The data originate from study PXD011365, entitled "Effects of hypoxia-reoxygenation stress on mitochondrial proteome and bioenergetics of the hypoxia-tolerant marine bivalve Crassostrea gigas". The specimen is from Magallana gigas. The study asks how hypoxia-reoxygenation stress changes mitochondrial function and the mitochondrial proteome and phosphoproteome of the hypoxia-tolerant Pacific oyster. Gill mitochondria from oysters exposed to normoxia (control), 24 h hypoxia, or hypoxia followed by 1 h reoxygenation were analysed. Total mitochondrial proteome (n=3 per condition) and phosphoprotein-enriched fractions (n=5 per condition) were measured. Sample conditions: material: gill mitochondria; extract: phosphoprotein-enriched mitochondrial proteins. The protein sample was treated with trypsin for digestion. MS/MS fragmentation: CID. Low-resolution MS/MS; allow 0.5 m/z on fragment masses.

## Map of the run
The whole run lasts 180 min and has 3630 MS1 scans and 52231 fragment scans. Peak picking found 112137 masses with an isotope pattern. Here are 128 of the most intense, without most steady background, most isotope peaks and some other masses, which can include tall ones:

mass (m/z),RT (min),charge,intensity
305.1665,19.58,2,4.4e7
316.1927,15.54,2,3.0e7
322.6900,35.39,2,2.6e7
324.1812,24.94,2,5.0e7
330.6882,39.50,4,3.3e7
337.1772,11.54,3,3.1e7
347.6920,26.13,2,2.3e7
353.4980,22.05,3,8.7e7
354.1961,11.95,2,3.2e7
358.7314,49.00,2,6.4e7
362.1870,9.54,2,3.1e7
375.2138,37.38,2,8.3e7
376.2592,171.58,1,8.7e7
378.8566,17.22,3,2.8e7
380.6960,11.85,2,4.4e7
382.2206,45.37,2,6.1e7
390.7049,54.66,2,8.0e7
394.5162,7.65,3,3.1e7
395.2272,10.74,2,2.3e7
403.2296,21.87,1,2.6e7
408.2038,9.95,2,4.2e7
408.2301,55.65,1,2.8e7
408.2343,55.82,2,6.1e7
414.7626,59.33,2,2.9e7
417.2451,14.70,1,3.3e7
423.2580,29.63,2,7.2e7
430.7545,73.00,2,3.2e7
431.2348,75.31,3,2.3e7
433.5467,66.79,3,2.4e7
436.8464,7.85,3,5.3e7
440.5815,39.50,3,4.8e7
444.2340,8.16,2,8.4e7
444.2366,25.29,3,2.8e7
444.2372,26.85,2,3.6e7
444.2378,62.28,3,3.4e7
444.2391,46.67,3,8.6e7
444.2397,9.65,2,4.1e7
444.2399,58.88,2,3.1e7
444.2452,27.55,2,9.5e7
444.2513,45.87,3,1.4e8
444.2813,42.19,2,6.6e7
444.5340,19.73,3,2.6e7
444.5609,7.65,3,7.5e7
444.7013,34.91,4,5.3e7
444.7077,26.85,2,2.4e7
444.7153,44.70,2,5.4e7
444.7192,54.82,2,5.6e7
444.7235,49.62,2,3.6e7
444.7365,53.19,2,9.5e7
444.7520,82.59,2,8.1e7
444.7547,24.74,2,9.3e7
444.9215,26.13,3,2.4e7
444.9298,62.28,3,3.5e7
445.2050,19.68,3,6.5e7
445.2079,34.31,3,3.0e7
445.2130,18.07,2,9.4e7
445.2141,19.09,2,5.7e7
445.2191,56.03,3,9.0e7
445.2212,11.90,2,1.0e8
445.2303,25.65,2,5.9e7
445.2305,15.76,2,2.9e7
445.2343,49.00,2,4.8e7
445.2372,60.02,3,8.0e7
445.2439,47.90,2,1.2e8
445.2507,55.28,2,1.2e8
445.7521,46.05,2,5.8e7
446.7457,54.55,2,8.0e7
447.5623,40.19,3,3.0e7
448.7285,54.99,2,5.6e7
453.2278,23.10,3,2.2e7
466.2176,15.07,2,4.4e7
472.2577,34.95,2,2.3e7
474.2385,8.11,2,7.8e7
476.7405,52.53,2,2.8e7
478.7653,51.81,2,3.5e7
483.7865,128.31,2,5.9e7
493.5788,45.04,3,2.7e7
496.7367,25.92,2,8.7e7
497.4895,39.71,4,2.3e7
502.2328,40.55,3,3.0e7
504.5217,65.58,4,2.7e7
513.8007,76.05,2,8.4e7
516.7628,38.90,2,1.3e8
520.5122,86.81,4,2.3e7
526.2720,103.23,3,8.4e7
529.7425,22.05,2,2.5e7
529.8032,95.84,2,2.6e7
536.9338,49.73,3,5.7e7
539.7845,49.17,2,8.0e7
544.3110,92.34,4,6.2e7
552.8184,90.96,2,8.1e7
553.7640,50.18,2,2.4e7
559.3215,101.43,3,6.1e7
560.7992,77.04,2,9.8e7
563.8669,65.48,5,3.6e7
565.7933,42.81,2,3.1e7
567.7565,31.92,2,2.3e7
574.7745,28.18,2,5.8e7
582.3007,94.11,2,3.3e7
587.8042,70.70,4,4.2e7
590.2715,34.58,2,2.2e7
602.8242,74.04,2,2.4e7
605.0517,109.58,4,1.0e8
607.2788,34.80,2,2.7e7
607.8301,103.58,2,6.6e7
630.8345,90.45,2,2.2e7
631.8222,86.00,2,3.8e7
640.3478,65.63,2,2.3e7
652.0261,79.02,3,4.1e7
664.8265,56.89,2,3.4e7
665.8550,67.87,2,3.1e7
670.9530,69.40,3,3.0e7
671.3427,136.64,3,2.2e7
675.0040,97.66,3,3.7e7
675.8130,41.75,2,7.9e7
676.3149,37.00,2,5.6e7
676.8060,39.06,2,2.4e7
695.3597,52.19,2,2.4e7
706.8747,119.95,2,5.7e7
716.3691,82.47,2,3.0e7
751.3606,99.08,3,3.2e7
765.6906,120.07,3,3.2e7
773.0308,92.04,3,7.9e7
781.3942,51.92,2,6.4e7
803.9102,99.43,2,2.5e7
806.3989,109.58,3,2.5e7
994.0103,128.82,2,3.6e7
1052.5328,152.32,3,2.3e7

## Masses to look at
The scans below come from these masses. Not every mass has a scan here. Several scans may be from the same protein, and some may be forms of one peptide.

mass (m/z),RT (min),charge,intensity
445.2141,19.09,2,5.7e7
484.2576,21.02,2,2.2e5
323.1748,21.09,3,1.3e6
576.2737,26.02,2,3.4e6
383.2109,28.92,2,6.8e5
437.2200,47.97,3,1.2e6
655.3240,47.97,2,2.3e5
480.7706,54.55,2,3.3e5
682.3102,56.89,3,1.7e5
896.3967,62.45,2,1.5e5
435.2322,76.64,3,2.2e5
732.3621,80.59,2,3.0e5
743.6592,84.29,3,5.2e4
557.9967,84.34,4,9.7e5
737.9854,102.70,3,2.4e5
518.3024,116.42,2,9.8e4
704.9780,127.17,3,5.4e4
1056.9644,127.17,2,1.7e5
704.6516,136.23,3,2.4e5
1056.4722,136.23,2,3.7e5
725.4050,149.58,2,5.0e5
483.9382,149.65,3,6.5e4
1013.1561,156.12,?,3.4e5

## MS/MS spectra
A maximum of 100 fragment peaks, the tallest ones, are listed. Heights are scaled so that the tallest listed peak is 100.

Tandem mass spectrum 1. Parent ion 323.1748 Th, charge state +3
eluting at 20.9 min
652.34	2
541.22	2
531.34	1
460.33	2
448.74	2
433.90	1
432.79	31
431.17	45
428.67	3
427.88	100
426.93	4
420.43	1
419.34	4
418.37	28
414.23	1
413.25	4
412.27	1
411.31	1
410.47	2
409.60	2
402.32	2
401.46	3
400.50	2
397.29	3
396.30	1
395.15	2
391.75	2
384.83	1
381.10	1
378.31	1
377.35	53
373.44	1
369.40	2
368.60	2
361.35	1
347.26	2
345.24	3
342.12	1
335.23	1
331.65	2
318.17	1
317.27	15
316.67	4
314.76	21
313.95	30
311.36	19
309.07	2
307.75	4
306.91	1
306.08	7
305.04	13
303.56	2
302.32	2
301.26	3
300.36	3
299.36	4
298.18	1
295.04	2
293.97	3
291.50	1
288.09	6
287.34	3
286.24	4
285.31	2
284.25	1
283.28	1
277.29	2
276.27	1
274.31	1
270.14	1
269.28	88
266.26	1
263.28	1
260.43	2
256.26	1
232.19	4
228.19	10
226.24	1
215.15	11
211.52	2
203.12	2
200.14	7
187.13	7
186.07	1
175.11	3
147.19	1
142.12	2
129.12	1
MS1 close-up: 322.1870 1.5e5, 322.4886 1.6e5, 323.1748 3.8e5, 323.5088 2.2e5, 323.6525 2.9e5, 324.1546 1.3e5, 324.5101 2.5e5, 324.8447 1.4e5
Explained peaks: 269.28 (y4²⁺); 377.35 (y6²⁺); 427.88 (y7²⁺); 215.15 (b2); 431.17 (b4); 187.13 (a2); 317.27 (precursor-H2O³⁺)
Proposed peptide: ITTDDKFK
How sure: firm
Protein: Pyruvate kinase (A0A8W8NSF6, Magallana gigas)

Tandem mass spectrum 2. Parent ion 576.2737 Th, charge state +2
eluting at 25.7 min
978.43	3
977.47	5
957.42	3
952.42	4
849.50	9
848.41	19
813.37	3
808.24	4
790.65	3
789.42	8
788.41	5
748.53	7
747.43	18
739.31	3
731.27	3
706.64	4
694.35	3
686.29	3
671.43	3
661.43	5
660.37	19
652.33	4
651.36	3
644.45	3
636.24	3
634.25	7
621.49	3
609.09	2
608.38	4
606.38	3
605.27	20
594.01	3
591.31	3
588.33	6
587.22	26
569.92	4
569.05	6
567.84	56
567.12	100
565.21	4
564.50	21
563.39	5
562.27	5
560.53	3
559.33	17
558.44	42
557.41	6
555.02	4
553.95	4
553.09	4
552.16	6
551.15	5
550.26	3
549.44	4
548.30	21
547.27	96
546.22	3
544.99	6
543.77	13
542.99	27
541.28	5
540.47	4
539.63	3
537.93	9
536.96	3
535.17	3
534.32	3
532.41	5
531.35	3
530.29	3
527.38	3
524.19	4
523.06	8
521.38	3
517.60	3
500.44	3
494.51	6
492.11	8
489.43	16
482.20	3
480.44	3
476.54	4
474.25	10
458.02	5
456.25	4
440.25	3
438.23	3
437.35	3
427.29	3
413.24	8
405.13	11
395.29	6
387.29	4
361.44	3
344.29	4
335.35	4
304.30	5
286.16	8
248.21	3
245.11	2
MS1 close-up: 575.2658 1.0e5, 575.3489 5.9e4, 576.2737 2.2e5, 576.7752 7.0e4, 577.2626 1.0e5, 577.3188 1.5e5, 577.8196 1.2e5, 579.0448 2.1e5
Explained peaks: 248.21 (y2); 547.27 (y5); 660.37 (y6); 747.43 (y7); 848.41 (y8); 489.43 (y9²⁺); 405.13 (b4); 492.11 (b5); 605.27 (b6); 286.16 (b3-H2O); 474.25 (b5-H2O); 587.22 (b6-H2O); 567.12 (precursor-H2O²⁺); 548.30 (y5 iso1); 588.33 (b6-H2O iso1); 606.38 (b6 iso1); 661.43 (y6 iso1); 748.53 (y7 iso1); 849.50 (y8 iso1)
Proposed peptide: SSETSLPDSTK
How sure: firm
Protein: a variant or close relative of Pyruvate kinase (A0A8W8NSF6, Magallana gigas)

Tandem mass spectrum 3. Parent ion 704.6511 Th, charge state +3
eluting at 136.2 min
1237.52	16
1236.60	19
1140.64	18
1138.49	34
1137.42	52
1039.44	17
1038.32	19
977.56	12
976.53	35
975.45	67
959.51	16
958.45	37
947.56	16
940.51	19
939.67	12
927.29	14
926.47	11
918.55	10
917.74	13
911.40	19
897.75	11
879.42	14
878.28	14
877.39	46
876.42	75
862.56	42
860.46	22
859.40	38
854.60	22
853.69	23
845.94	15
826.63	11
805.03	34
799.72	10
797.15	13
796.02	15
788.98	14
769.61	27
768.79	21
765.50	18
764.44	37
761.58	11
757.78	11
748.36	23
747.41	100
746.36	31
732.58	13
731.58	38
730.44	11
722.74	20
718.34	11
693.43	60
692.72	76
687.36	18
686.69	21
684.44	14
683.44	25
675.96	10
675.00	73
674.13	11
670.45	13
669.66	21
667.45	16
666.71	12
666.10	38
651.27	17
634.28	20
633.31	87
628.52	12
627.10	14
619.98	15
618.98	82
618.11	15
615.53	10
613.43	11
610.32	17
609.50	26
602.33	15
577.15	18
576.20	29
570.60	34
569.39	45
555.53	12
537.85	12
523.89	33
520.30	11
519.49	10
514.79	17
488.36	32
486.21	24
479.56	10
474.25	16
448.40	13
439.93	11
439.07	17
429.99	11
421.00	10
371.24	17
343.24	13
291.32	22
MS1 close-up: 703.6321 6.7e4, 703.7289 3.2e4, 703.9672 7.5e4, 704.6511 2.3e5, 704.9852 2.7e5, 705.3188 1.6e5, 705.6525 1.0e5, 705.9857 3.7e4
Explained peaks: 576.20 (y6); 633.31 (y7); 747.41 (y8); 876.42 (y9); 975.45 (y10); 488.36 (y10²⁺); 537.85 (y11²⁺); 675.00 (y13²⁺); 731.58 (y14²⁺); 805.03 (y15²⁺); 862.56 (y16²⁺); 926.47 (y18²⁺); 651.27 (b6); 764.44 (b7); 1038.32 (b9); 1137.42 (b10); 569.39 (b10²⁺); 1236.60 (b11); 618.98 (b11²⁺); 683.44 (b12²⁺); 768.79 (b14²⁺); 911.40 (b17²⁺); 746.36 (b7-H2O); 634.28 (y7 iso1); 748.36 (y8 iso1); 765.50 (b7 iso1); 877.39 (y9 iso1); 976.53 (y10 iso1); 1138.49 (b10 iso1); 1237.52 (b11 iso1)
Proposed peptide: EMGADFINC(cam)VVENGGDLGSK
How sure: firm
Protein: a variant or close relative of Pyruvate kinase (A0A8W8NSF6, Magallana gigas)

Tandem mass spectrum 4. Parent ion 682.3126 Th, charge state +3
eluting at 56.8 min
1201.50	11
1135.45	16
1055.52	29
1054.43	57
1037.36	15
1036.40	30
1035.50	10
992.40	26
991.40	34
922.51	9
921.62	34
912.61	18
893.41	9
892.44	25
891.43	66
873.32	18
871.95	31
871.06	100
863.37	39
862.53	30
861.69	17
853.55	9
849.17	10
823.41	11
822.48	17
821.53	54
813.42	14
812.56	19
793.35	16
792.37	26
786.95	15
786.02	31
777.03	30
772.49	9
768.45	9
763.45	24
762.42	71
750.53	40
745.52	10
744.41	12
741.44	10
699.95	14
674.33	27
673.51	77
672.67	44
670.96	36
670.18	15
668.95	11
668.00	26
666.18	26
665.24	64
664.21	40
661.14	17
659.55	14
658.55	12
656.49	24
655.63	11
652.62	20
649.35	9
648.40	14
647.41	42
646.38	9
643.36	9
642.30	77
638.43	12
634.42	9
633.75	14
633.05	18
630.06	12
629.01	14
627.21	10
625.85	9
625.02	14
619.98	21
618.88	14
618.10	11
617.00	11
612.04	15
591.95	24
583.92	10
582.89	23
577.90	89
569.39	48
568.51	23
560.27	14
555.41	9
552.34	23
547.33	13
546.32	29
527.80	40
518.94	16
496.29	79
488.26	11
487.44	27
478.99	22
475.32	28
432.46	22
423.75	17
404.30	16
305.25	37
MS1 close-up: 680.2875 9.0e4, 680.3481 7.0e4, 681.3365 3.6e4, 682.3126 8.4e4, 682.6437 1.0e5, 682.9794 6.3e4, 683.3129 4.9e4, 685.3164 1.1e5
Explained peaks: 305.25 (y3); 404.30 (y4); 475.32 (y5); 546.32 (y6); 647.41 (y7); 762.42 (y8); 891.43 (y9); 1054.43 (y10); 527.80 (y10²⁺); 591.95 (y11²⁺); 627.21 (y12²⁺); 664.21 (b5); 792.37 (b6); 863.37 (b7); 991.40 (b8); 496.29 (b8²⁺); 577.90 (b9²⁺); 642.30 (b10²⁺); 699.95 (b11²⁺); 750.53 (b12²⁺); 786.02 (b13²⁺); 821.53 (b14²⁺); 871.06 (b15²⁺); 921.62 (b16²⁺); 744.41 (y8-H2O); 547.33 (y6 iso1); 648.40 (y7 iso1); 763.45 (y8 iso1); 793.35 (b6 iso1); 892.44 (y9 iso1); 992.40 (b8 iso1); 1055.52 (y10 iso1)
Proposed peptide: DYRNDQAQYEDTAAVTGK
How sure: firm
Protein: Neural/ectodermal development factor IMP-L2 (CGI_10012826, K1PWM6, Magallana gigas)

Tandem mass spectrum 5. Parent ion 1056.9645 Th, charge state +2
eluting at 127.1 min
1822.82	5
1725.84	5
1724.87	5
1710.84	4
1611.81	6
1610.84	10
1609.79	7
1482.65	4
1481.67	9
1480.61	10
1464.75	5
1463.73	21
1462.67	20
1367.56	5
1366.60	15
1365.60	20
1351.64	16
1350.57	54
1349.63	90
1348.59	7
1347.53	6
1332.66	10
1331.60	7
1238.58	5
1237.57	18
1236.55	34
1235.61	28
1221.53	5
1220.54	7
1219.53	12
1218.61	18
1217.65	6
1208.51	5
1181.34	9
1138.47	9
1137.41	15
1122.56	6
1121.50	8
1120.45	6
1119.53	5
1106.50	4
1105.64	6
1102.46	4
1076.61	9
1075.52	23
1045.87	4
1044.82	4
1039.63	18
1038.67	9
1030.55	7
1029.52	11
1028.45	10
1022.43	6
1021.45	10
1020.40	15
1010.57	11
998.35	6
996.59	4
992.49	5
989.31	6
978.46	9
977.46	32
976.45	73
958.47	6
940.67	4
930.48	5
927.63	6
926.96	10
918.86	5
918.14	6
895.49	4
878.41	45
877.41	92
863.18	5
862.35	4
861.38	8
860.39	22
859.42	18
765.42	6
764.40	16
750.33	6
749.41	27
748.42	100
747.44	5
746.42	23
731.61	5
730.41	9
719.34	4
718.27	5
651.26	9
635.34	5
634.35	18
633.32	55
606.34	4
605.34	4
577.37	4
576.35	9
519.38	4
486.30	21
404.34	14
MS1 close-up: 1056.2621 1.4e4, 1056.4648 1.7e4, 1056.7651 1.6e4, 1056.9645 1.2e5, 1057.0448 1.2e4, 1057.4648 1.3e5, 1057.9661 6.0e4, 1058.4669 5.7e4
Relative to scan 3, this peptide measures about 0.98 Da heavier. Shared peaks include that scan's b6, b7, b10, b11, y6, y7 and y18²⁺.
Explained peaks: 404.34 (y4); 519.38 (y5); 576.35 (y6); 633.32 (y7); 748.42 (y8); 877.41 (y9); 976.45 (y10); 1075.52 (y11); 1235.61 (y12); 1349.63 (y13); 1609.79 (y15); 1724.87 (y16); 926.96 (y18²⁺); 992.49 (y19²⁺); 651.26 (b6); 764.40 (b7); 1137.41 (b10); 1236.55 (b11); 1365.60 (b12); 1480.61 (b13); 1822.82 (b17); 730.41 (y8-H2O); 859.42 (y9-H2O); 958.47 (y10-H2O); 1217.65 (y12-H2O); 1331.60 (y13-H2O); 1332.66 (y13-NH3); 486.30 (b5-H2O); 746.42 (b7-H2O); 1020.40 (b9-H2O); 1119.53 (b10-H2O); 1120.45 (b10-NH3); 1347.53 (b12-H2O); 1348.59 (b12-NH3); 860.39 (b8-H2O or y9-NH3); 1218.61 (b11-H2O or y12-NH3); 1462.67 (y14 or b13-H2O); 577.37 (y6 iso1); 634.35 (y7 iso1); 747.44 (b7-H2O iso1); 749.41 (y8 iso1); 765.42 (b7 iso1); 977.46 (y10 iso1); 1076.61 (y11 iso1); 1138.47 (b10 iso1); 1237.57 (b11 iso1); 1350.57 (y13 iso1); 1366.60 (b12 iso1); 1481.67 (b13 iso1); 1725.84 (y16 iso1)
Proposed peptide: EMGADFINC(cam)VVEN(deam)GGDLGSK
How sure: firm
Protein: a variant or close relative of Pyruvate kinase (A0A8W8NSF6, Magallana gigas)

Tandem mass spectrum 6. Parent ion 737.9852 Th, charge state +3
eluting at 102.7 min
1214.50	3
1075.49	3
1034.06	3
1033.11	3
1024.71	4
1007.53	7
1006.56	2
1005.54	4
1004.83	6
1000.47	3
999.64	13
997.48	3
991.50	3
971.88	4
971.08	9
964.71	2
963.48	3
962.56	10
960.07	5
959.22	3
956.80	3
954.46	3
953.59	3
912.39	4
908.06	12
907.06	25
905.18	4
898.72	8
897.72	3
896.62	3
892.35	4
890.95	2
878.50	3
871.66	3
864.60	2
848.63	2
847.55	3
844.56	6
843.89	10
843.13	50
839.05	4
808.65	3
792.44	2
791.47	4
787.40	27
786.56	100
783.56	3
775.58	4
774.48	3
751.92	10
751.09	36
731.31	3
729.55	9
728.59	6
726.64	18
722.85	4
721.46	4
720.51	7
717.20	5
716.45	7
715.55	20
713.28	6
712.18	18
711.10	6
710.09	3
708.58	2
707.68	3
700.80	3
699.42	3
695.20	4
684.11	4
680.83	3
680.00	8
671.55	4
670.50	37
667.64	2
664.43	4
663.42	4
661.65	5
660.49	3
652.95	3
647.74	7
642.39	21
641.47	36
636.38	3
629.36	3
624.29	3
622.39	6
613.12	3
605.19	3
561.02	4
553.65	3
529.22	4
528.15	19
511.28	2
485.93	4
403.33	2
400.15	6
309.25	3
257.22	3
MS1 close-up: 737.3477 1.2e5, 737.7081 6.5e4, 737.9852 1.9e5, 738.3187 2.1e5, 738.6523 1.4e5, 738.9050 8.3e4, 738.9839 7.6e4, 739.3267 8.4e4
Explained peaks: 954.46 (y7); 715.55 (y12²⁺); 751.09 (y13²⁺); 786.56 (y14²⁺); 843.13 (y15²⁺); 907.06 (y16²⁺); 971.08 (y17²⁺); 400.15 (b3); 528.15 (b4); 641.47 (b5); 712.18 (b6); 529.22 (b4 iso1); 713.28 (b6 iso1)
Proposed peptide: (pyro)-QC(cam)QQLAAADAMSHLEHMC(cam)K
How sure: firm
Protein: Pyruvate kinase (A0A8W8NSF6, Magallana gigas)

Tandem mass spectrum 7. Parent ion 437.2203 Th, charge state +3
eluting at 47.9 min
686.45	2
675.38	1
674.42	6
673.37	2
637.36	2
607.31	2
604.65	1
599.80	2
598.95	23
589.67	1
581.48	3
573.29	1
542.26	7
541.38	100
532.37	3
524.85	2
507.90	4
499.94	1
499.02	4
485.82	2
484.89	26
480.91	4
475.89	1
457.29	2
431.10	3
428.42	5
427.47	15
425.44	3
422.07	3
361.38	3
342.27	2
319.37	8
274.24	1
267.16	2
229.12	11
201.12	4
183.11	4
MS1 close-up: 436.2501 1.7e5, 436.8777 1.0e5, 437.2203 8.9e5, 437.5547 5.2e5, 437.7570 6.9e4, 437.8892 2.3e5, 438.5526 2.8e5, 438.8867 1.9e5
Explained peaks: 319.37 (y5²⁺); 427.47 (y7²⁺); 484.89 (y8²⁺); 541.38 (y9²⁺); 361.38 (y9³⁺); 598.95 (y10²⁺); 229.12 (b2); 532.37 (y9-H2O²⁺); 201.12 (a2)
Proposed peptide: LDIDSEPHEVR
How sure: good
Protein: Pyruvate kinase (A0A8W8NSF6, Magallana gigas)

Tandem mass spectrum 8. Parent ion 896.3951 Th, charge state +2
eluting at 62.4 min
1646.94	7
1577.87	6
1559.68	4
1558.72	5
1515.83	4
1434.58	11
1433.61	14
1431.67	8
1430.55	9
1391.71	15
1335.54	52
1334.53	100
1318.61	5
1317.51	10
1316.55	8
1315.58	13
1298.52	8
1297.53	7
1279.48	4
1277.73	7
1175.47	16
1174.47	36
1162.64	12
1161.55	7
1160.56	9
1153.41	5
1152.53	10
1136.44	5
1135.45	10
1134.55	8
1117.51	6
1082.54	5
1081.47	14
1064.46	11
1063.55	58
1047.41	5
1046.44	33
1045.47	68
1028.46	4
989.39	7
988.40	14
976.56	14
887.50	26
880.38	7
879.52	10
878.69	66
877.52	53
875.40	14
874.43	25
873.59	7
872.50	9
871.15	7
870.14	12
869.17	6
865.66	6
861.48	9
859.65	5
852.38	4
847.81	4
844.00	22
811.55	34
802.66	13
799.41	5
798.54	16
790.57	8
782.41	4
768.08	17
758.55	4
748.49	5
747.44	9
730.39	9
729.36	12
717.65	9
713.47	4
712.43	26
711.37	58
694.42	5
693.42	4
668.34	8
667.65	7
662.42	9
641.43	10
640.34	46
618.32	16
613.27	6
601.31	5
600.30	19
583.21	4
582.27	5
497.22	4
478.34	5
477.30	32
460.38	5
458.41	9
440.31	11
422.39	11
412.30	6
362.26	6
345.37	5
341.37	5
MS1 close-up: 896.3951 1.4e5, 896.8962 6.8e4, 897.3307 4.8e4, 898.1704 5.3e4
Explained peaks: 362.26 (y3); 477.30 (y4); 640.34 (y5); 711.37 (y6); 874.43 (y7); 988.40 (y8); 1045.47 (y9); 1174.47 (y10); 1334.53 (y11); 1433.61 (y12); 768.08 (y13²⁺); 811.55 (y14²⁺); 458.41 (b5); 618.32 (b6); 747.44 (b7); 1081.47 (b10); 1152.53 (b11); 1315.58 (b12); 1430.55 (b13); 1558.72 (b14); 693.42 (y6-H2O); 694.42 (y6-NH3); 1028.46 (y9-NH3); 1317.51 (y11-NH3); 440.31 (b5-H2O); 600.30 (b6-H2O); 729.36 (b7-H2O); 1063.55 (b10-H2O); 1134.55 (b11-H2O); 1135.45 (b11-NH3); 1297.53 (b12-H2O); 1298.52 (b12-NH3); 887.50 (precursor-H2O²⁺); 478.34 (y4 iso1); 641.43 (y5 iso1); 712.43 (y6 iso1); 748.49 (b7 iso1); 875.40 (y7 iso1); 989.39 (y8 iso1); 1046.44 (y9 iso1); 1082.54 (b10 iso1); 1136.44 (b11-NH3 iso1); 1153.41 (b11 iso1); 1175.47 (y10 iso1); 1318.61 (y11-NH3 iso1); 1335.54 (y11 iso1); 1431.67 (b13 iso1); 1434.58 (y12 iso1); 1559.68 (b14 iso1)
Proposed peptide: GLSTVC(cam)EGNYAYDQSK
How sure: firm
Protein: Uncharacterized protein (CGI_10024980, K1Q3D6, Magallana gigas)

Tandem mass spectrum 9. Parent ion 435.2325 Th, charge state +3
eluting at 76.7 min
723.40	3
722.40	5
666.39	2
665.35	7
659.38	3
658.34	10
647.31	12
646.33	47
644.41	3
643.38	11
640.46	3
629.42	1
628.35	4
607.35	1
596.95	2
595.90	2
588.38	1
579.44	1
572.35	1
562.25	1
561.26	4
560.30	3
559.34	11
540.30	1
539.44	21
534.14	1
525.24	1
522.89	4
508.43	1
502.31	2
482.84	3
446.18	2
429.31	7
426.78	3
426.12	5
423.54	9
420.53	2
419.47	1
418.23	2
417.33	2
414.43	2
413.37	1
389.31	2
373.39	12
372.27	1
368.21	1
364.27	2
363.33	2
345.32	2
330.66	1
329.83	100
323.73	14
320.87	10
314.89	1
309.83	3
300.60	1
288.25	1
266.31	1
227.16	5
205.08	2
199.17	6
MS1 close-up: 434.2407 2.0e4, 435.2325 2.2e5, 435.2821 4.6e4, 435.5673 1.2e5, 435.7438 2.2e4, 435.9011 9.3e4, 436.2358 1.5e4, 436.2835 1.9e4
Explained peaks: 559.34 (y4); 646.33 (y5); 323.73 (y5²⁺); 658.34 (b6); 329.83 (b6²⁺); 522.89 (b9²⁺); 426.12 (b4-H2O); 320.87 (b6-H2O²⁺); 373.39 (y6²⁺ or b7²⁺); 560.30 (y4 iso1); 647.31 (y5 iso1); 659.38 (b6 iso1)
Proposed peptide: SLENDVSLWLK
How sure: good
Protein: Sterile alpha motif domain-containing protein 9 (CGI_10005168, K1PJN3, Magallana gigas)

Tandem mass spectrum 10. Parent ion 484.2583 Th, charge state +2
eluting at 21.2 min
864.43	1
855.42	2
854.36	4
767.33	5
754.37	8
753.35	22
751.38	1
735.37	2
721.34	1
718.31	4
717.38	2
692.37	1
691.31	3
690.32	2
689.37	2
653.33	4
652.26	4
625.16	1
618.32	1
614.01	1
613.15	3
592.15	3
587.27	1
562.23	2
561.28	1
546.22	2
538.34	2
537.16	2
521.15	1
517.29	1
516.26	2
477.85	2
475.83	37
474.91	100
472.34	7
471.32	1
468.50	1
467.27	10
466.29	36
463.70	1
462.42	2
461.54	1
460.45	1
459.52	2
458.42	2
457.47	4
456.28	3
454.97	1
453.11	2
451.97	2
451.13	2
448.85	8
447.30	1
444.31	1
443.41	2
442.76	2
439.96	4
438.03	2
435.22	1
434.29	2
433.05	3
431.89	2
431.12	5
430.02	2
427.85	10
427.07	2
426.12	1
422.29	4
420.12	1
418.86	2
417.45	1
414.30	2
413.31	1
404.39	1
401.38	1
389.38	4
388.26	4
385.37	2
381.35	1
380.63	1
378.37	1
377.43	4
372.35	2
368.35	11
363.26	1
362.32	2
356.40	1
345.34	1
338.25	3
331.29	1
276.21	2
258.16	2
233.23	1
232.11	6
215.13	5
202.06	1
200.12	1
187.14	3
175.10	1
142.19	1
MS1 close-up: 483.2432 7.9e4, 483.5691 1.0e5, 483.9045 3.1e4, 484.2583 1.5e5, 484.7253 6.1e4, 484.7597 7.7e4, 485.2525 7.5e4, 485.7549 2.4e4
Same neutral mass as scan 1, at another charge and at about the same time. Recurring here: that scan's b2, b4 and y7²⁺.
Explained peaks: 422.29 (y3); 652.26 (y5); 753.35 (y6); 854.36 (y7); 427.85 (y7²⁺); 215.13 (b2); 431.12 (b4); 368.35 (y6-H2O²⁺); 187.14 (a2); 474.91 (precursor-H2O²⁺); 754.37 (y6 iso1); 855.42 (y7 iso1)
Proposed peptide: ITTDDKFK
How sure: firm
Protein: Pyruvate kinase (A0A8W8NSF6, Magallana gigas)

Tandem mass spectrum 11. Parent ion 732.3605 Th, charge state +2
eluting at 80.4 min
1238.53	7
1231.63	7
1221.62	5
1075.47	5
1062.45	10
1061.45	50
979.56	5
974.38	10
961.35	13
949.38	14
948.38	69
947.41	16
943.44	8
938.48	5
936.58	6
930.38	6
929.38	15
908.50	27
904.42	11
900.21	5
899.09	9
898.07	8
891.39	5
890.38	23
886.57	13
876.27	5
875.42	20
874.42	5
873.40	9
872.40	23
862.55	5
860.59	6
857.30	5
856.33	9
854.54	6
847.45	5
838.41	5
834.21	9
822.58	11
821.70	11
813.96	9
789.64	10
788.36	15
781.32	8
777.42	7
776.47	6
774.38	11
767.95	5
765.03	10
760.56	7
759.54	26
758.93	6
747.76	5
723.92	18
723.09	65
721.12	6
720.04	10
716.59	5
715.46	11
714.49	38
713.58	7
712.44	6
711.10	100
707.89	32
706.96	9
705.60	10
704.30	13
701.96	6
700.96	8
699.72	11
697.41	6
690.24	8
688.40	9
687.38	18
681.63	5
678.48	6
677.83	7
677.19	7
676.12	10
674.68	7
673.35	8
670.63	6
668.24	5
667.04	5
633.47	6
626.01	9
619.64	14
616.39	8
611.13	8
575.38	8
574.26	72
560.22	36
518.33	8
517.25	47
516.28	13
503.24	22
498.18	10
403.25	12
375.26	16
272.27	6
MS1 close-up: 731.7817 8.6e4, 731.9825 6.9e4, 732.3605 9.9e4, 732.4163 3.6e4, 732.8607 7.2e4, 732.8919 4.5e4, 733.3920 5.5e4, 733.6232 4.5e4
Explained peaks: 517.25 (y4); 574.26 (y5); 687.38 (y6); 788.36 (y7); 948.38 (y8); 1061.45 (y9); 1231.63 (y11); 616.39 (y11²⁺); 403.25 (b4); 516.28 (b5); 777.42 (b7); 890.38 (b8); 947.41 (b9); 498.18 (b5-H2O); 872.40 (b8-H2O); 929.38 (b9-H2O); 723.09 (precursor-H2O²⁺); 518.33 (y4 iso1); 575.38 (y5 iso1); 688.40 (y6 iso1); 873.40 (b8-H2O iso1); 891.39 (b8 iso1); 949.38 (y8 iso1); 1062.45 (y9 iso1)
Proposed peptide: MTGIIC(cam)TIGPAC(pam)R
How sure: fair
Protein: Pyruvate kinase (A0A8W8NSF6, Magallana gigas), if the peptide is right

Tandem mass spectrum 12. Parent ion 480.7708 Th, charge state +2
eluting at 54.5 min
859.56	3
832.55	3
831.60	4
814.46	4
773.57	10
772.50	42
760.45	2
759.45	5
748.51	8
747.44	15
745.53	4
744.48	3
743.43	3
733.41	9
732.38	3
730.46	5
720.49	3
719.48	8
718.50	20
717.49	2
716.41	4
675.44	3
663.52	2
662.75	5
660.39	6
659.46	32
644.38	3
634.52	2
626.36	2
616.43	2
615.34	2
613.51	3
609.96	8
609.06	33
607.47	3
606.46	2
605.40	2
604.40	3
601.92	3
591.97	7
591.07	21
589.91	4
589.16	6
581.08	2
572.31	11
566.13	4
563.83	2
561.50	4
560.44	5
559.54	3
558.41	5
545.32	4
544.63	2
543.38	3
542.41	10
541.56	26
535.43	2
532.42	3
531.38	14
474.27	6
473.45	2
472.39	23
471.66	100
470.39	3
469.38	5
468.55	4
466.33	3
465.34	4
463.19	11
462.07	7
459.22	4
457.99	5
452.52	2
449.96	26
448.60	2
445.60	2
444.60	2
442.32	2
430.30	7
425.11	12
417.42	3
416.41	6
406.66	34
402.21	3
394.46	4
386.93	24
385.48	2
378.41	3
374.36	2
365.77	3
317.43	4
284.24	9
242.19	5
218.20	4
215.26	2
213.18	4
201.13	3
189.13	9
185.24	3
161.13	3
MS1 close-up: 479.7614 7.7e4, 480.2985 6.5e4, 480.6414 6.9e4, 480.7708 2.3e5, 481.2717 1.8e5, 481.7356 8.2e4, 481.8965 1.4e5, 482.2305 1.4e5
Explained peaks: 218.20 (y2); 416.41 (y4); 531.38 (y5); 659.46 (y6); 772.50 (y7); 386.93 (y7²⁺); 859.56 (y8); 189.13 (b2); 430.30 (b4); 545.32 (b5); 644.38 (b6); 743.43 (b7); 814.46 (b8); 201.13 (y2-NH3); 284.24 (b3-H2O); 626.36 (b6-H2O); 161.13 (a2); 471.66 (precursor-H2O²⁺); 532.42 (y5 iso1); 660.39 (y6 iso1); 773.57 (y7 iso1)
Proposed peptide: TSLQDVVAK
How sure: firm
Protein: Uncharacterized protein (CGI_10024980, K1Q3D6, Magallana gigas)

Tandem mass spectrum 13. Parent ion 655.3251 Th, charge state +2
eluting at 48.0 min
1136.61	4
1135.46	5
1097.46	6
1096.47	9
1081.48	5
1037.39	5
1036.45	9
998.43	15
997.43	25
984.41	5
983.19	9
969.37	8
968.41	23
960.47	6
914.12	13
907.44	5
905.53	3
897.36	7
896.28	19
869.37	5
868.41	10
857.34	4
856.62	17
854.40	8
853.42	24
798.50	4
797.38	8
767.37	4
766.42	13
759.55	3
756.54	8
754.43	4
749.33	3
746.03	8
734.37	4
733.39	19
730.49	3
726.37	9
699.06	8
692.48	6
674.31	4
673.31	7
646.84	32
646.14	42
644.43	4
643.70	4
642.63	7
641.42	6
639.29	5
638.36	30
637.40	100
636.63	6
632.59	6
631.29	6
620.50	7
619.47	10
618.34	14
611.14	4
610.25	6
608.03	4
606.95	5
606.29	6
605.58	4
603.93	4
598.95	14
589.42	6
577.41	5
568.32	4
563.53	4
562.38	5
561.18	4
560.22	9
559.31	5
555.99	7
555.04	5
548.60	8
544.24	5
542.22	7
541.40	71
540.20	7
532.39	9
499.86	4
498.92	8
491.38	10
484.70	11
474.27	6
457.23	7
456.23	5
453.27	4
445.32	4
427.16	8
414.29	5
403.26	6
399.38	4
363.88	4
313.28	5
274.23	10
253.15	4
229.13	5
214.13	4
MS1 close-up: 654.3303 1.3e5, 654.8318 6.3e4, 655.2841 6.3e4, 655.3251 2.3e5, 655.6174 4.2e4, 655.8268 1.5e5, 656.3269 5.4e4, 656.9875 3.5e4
Same neutral mass as scan 7, in a different charge state and at about the same time. Shared peaks include that scan's b2, y7²⁺, y8²⁺, y9²⁺ and y10²⁺.
Explained peaks: 274.23 (y2); 403.26 (y3); 637.40 (y5); 766.42 (y6); 853.42 (y7); 427.16 (y7²⁺); 968.41 (y8); 484.70 (y8²⁺); 1081.48 (y9); 541.40 (y9²⁺); 598.95 (y10²⁺); 229.13 (b2); 457.23 (b4); 544.24 (b5); 673.31 (b6); 907.44 (b8); 1036.45 (b9); 1135.46 (b10); 749.33 (y6-NH3); 532.39 (y9-H2O²⁺); 646.14 (precursor-H2O²⁺); 638.36 (y5 iso1); 674.31 (b6 iso1); 767.37 (y6 iso1); 854.40 (y7 iso1); 969.37 (y8 iso1); 1037.39 (b9 iso1); 1136.61 (b10 iso1)
Proposed peptide: LDIDSEPHEVR
How sure: firm
Protein: Pyruvate kinase (A0A8W8NSF6, Magallana gigas)

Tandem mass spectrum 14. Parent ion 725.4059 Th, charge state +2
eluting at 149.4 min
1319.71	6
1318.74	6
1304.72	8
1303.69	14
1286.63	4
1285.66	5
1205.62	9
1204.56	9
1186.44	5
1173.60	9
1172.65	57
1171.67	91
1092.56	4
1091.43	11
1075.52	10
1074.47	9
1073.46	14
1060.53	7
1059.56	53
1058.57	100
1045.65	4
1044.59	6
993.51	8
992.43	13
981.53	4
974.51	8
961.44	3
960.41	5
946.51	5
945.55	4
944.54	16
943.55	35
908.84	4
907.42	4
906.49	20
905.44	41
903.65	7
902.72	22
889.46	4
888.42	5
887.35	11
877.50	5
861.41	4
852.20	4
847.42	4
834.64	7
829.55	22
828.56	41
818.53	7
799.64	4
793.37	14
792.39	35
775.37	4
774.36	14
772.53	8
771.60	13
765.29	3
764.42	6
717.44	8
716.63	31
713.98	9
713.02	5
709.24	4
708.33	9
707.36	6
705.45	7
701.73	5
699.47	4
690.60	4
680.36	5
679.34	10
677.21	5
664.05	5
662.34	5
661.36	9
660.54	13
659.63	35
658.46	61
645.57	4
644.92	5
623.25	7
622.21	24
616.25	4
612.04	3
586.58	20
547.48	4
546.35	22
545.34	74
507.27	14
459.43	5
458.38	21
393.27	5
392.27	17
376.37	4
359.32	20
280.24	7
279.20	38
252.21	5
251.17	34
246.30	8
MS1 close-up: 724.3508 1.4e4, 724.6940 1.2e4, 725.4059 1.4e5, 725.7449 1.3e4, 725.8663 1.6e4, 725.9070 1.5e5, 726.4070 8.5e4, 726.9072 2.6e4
Explained peaks: 246.30 (y2); 359.32 (y3); 458.38 (y4); 545.34 (y5); 658.46 (y6); 771.60 (y7); 828.56 (y8); 943.55 (y9); 1058.57 (y10); 1171.67 (y11); 586.58 (y11²⁺); 1318.74 (y12); 279.20 (b2); 392.27 (b3); 507.27 (b4); 622.21 (b5); 679.34 (b6); 792.39 (b7); 905.44 (b8); 992.43 (b9); 1091.43 (b10); 1204.56 (b11); 1303.69 (b12); 774.36 (b7-H2O); 887.35 (b8-H2O); 974.51 (b9-H2O); 1073.46 (b10-H2O); 1285.66 (b12-H2O); 251.17 (a2); 877.50 (a8); 716.63 (precursor-H2O²⁺); 393.27 (b3 iso1); 459.43 (y4 iso1); 546.35 (y5 iso1); 623.25 (b5 iso1); 680.36 (b6 iso1); 772.53 (y7 iso1); 775.37 (b7-H2O iso1); 793.37 (b7 iso1); 829.55 (y8 iso1); 888.42 (b8-H2O iso1); 906.49 (b8 iso1); 944.54 (y9 iso1); 993.51 (b9 iso1); 1059.56 (y10 iso1); 1074.47 (b10-H2O iso1); 1092.56 (b10 iso1); 1172.65 (y11 iso1); 1205.62 (b11 iso1); 1286.63 (b12-H2O iso1); 1304.72 (b12 iso1)
Proposed peptide: MFIDDGLISVIVK
How sure: firm
Protein: Pyruvate kinase (A0A8W8NSF6, Magallana gigas)

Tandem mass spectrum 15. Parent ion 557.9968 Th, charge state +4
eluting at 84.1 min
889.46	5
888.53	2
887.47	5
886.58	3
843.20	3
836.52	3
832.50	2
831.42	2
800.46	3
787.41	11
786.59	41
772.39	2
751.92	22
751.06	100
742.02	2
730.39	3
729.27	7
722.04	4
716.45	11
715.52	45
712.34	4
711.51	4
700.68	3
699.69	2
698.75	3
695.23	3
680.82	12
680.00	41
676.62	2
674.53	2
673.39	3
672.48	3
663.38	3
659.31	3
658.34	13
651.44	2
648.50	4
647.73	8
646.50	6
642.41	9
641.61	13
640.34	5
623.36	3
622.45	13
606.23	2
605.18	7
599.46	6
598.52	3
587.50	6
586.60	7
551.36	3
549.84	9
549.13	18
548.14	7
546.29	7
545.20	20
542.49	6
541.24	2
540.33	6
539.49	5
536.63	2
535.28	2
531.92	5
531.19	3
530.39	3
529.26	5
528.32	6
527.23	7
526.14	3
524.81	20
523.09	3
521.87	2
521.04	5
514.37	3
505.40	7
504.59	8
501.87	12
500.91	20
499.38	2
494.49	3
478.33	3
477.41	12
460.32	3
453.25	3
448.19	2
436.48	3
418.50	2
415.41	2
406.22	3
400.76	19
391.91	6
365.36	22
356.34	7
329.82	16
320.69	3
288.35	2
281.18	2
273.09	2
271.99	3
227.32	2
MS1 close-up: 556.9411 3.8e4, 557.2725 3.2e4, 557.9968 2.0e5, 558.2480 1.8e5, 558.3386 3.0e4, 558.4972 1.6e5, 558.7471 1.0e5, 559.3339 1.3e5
Against scan 6, this peptide measures about 17.02 Da heavier. Recurring here: that scan's y12²⁺, y13²⁺ and y14²⁺. Moved by the same mass: scan 6's b4 to 545.20, b5 to 658.34, b6 to 729.27.
Explained peaks: 622.45 (y10²⁺); 680.00 (y11²⁺); 715.52 (y12²⁺); 477.41 (y12³⁺); 751.06 (y13²⁺); 500.91 (y13³⁺); 786.59 (y14²⁺); 524.81 (y14³⁺); 545.20 (b4); 658.34 (b5); 329.82 (b5²⁺); 729.27 (b6); 365.36 (b6²⁺); 546.29 (b4 iso1); 659.31 (b5 iso1); 730.39 (b6 iso1)
Proposed peptide: QC(cam)QQLAAADAMSHLEHMC(cam)K
How sure: firm
Protein: Pyruvate kinase (A0A8W8NSF6, Magallana gigas)

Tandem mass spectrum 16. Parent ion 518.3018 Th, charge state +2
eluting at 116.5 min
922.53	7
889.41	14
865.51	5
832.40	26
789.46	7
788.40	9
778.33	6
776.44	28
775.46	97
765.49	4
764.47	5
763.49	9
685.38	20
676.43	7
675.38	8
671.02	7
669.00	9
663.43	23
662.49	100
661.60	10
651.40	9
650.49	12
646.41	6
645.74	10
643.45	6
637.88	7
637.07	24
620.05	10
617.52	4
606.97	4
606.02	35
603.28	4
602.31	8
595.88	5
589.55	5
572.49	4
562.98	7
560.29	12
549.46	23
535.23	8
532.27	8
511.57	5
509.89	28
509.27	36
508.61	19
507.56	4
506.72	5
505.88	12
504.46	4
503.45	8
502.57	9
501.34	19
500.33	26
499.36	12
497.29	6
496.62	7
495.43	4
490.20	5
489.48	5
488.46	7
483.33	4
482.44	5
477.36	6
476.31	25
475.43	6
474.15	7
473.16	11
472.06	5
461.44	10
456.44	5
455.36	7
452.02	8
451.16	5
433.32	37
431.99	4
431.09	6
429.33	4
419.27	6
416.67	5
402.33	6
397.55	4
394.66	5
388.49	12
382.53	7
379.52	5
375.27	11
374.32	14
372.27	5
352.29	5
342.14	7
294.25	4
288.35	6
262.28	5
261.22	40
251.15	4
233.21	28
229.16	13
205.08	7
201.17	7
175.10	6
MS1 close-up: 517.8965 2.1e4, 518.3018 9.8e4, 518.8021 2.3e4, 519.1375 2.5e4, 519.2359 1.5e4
Explained peaks: 175.10 (y1); 288.35 (y2); 375.27 (y3); 476.31 (y4); 662.49 (y5); 775.46 (y6); 388.49 (y6²⁺); 922.53 (y7); 261.22 (b2); 374.32 (b3); 560.29 (b4); 643.45 (b5-H2O); 233.21 (a2); 509.27 (precursor-H2O²⁺); 477.36 (y4 iso1); 663.43 (y5 iso1); 776.44 (y6 iso1)
Proposed peptide: IFLWTSLR
How sure: firm
Protein: Neural/ectodermal development factor IMP-L2 (CGI_10012826, K1PWM6, Magallana gigas)

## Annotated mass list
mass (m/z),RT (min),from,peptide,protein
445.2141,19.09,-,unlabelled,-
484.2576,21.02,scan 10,ITTDDKFK,Pyruvate kinase (A0A8W8NSF6)
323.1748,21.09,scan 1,ITTDDKFK,Pyruvate kinase (A0A8W8NSF6)
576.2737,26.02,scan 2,SSETSLPDSTK,a variant or close relative of Pyruvate kinase (A0A8W8NSF6)
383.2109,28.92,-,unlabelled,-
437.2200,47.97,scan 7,LDIDSEPHEVR,Pyruvate kinase (A0A8W8NSF6)
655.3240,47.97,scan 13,LDIDSEPHEVR,Pyruvate kinase (A0A8W8NSF6)
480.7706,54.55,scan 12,TSLQDVVAK,Uncharacterized protein (K1Q3D6)
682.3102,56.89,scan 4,DYRNDQAQYEDTAAVTGK,Neural/ectodermal development factor IMP-L2 (K1PWM6)
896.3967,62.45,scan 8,GLSTVC(cam)EGNYAYDQSK,Uncharacterized protein (K1Q3D6)
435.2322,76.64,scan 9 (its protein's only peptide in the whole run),SLENDVSLWLK,Sterile alpha motif domain-containing protein 9 (K1PJN3) (rests on one peptide)
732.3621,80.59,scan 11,MTGIIC(cam)TIGPAC(pam)R (uncertain),"Pyruvate kinase (A0A8W8NSF6), if the peptide is right"
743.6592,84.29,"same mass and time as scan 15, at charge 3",QC(cam)QQLAAADAMSHLEHMC(cam)K,Pyruvate kinase (A0A8W8NSF6)
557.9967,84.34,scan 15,QC(cam)QQLAAADAMSHLEHMC(cam)K,Pyruvate kinase (A0A8W8NSF6)
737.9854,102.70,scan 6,(pyro)-QC(cam)QQLAAADAMSHLEHMC(cam)K,Pyruvate kinase (A0A8W8NSF6)
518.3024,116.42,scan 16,IFLWTSLR,Neural/ectodermal development factor IMP-L2 (K1PWM6)
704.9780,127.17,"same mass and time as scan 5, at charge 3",EMGADFINC(cam)VVEN(deam)GGDLGSK,a variant or close relative of Pyruvate kinase (A0A8W8NSF6)
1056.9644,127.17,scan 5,EMGADFINC(cam)VVEN(deam)GGDLGSK,a variant or close relative of Pyruvate kinase (A0A8W8NSF6)
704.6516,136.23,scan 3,EMGADFINC(cam)VVENGGDLGSK,a variant or close relative of Pyruvate kinase (A0A8W8NSF6)
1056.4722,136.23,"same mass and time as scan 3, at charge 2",EMGADFINC(cam)VVENGGDLGSK,a variant or close relative of Pyruvate kinase (A0A8W8NSF6)
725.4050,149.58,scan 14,MFIDDGLISVIVK,Pyruvate kinase (A0A8W8NSF6)
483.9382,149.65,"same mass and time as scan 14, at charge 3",MFIDDGLISVIVK,Pyruvate kinase (A0A8W8NSF6)
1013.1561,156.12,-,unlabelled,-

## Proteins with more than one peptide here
- Scans 1, 2, 3, 5, 6, 7, 10, 13, 14 and 15: 6 peptides of Pyruvate kinase (A0A8W8NSF6, Magallana gigas) or of its close relatives. Scan 11 may belong here too.
- Scans 4 and 16: 2 peptides of Neural/ectodermal development factor IMP-L2 (CGI_10012826, K1PWM6, Magallana gigas). These scans cover residues 83-100 and 174-181 of its 282 residues.
- Scans 8 and 12: 2 peptides of Uncharacterized protein (CGI_10024980, K1Q3D6, Magallana gigas). These scans cover residues 264-288 of its 315 residues.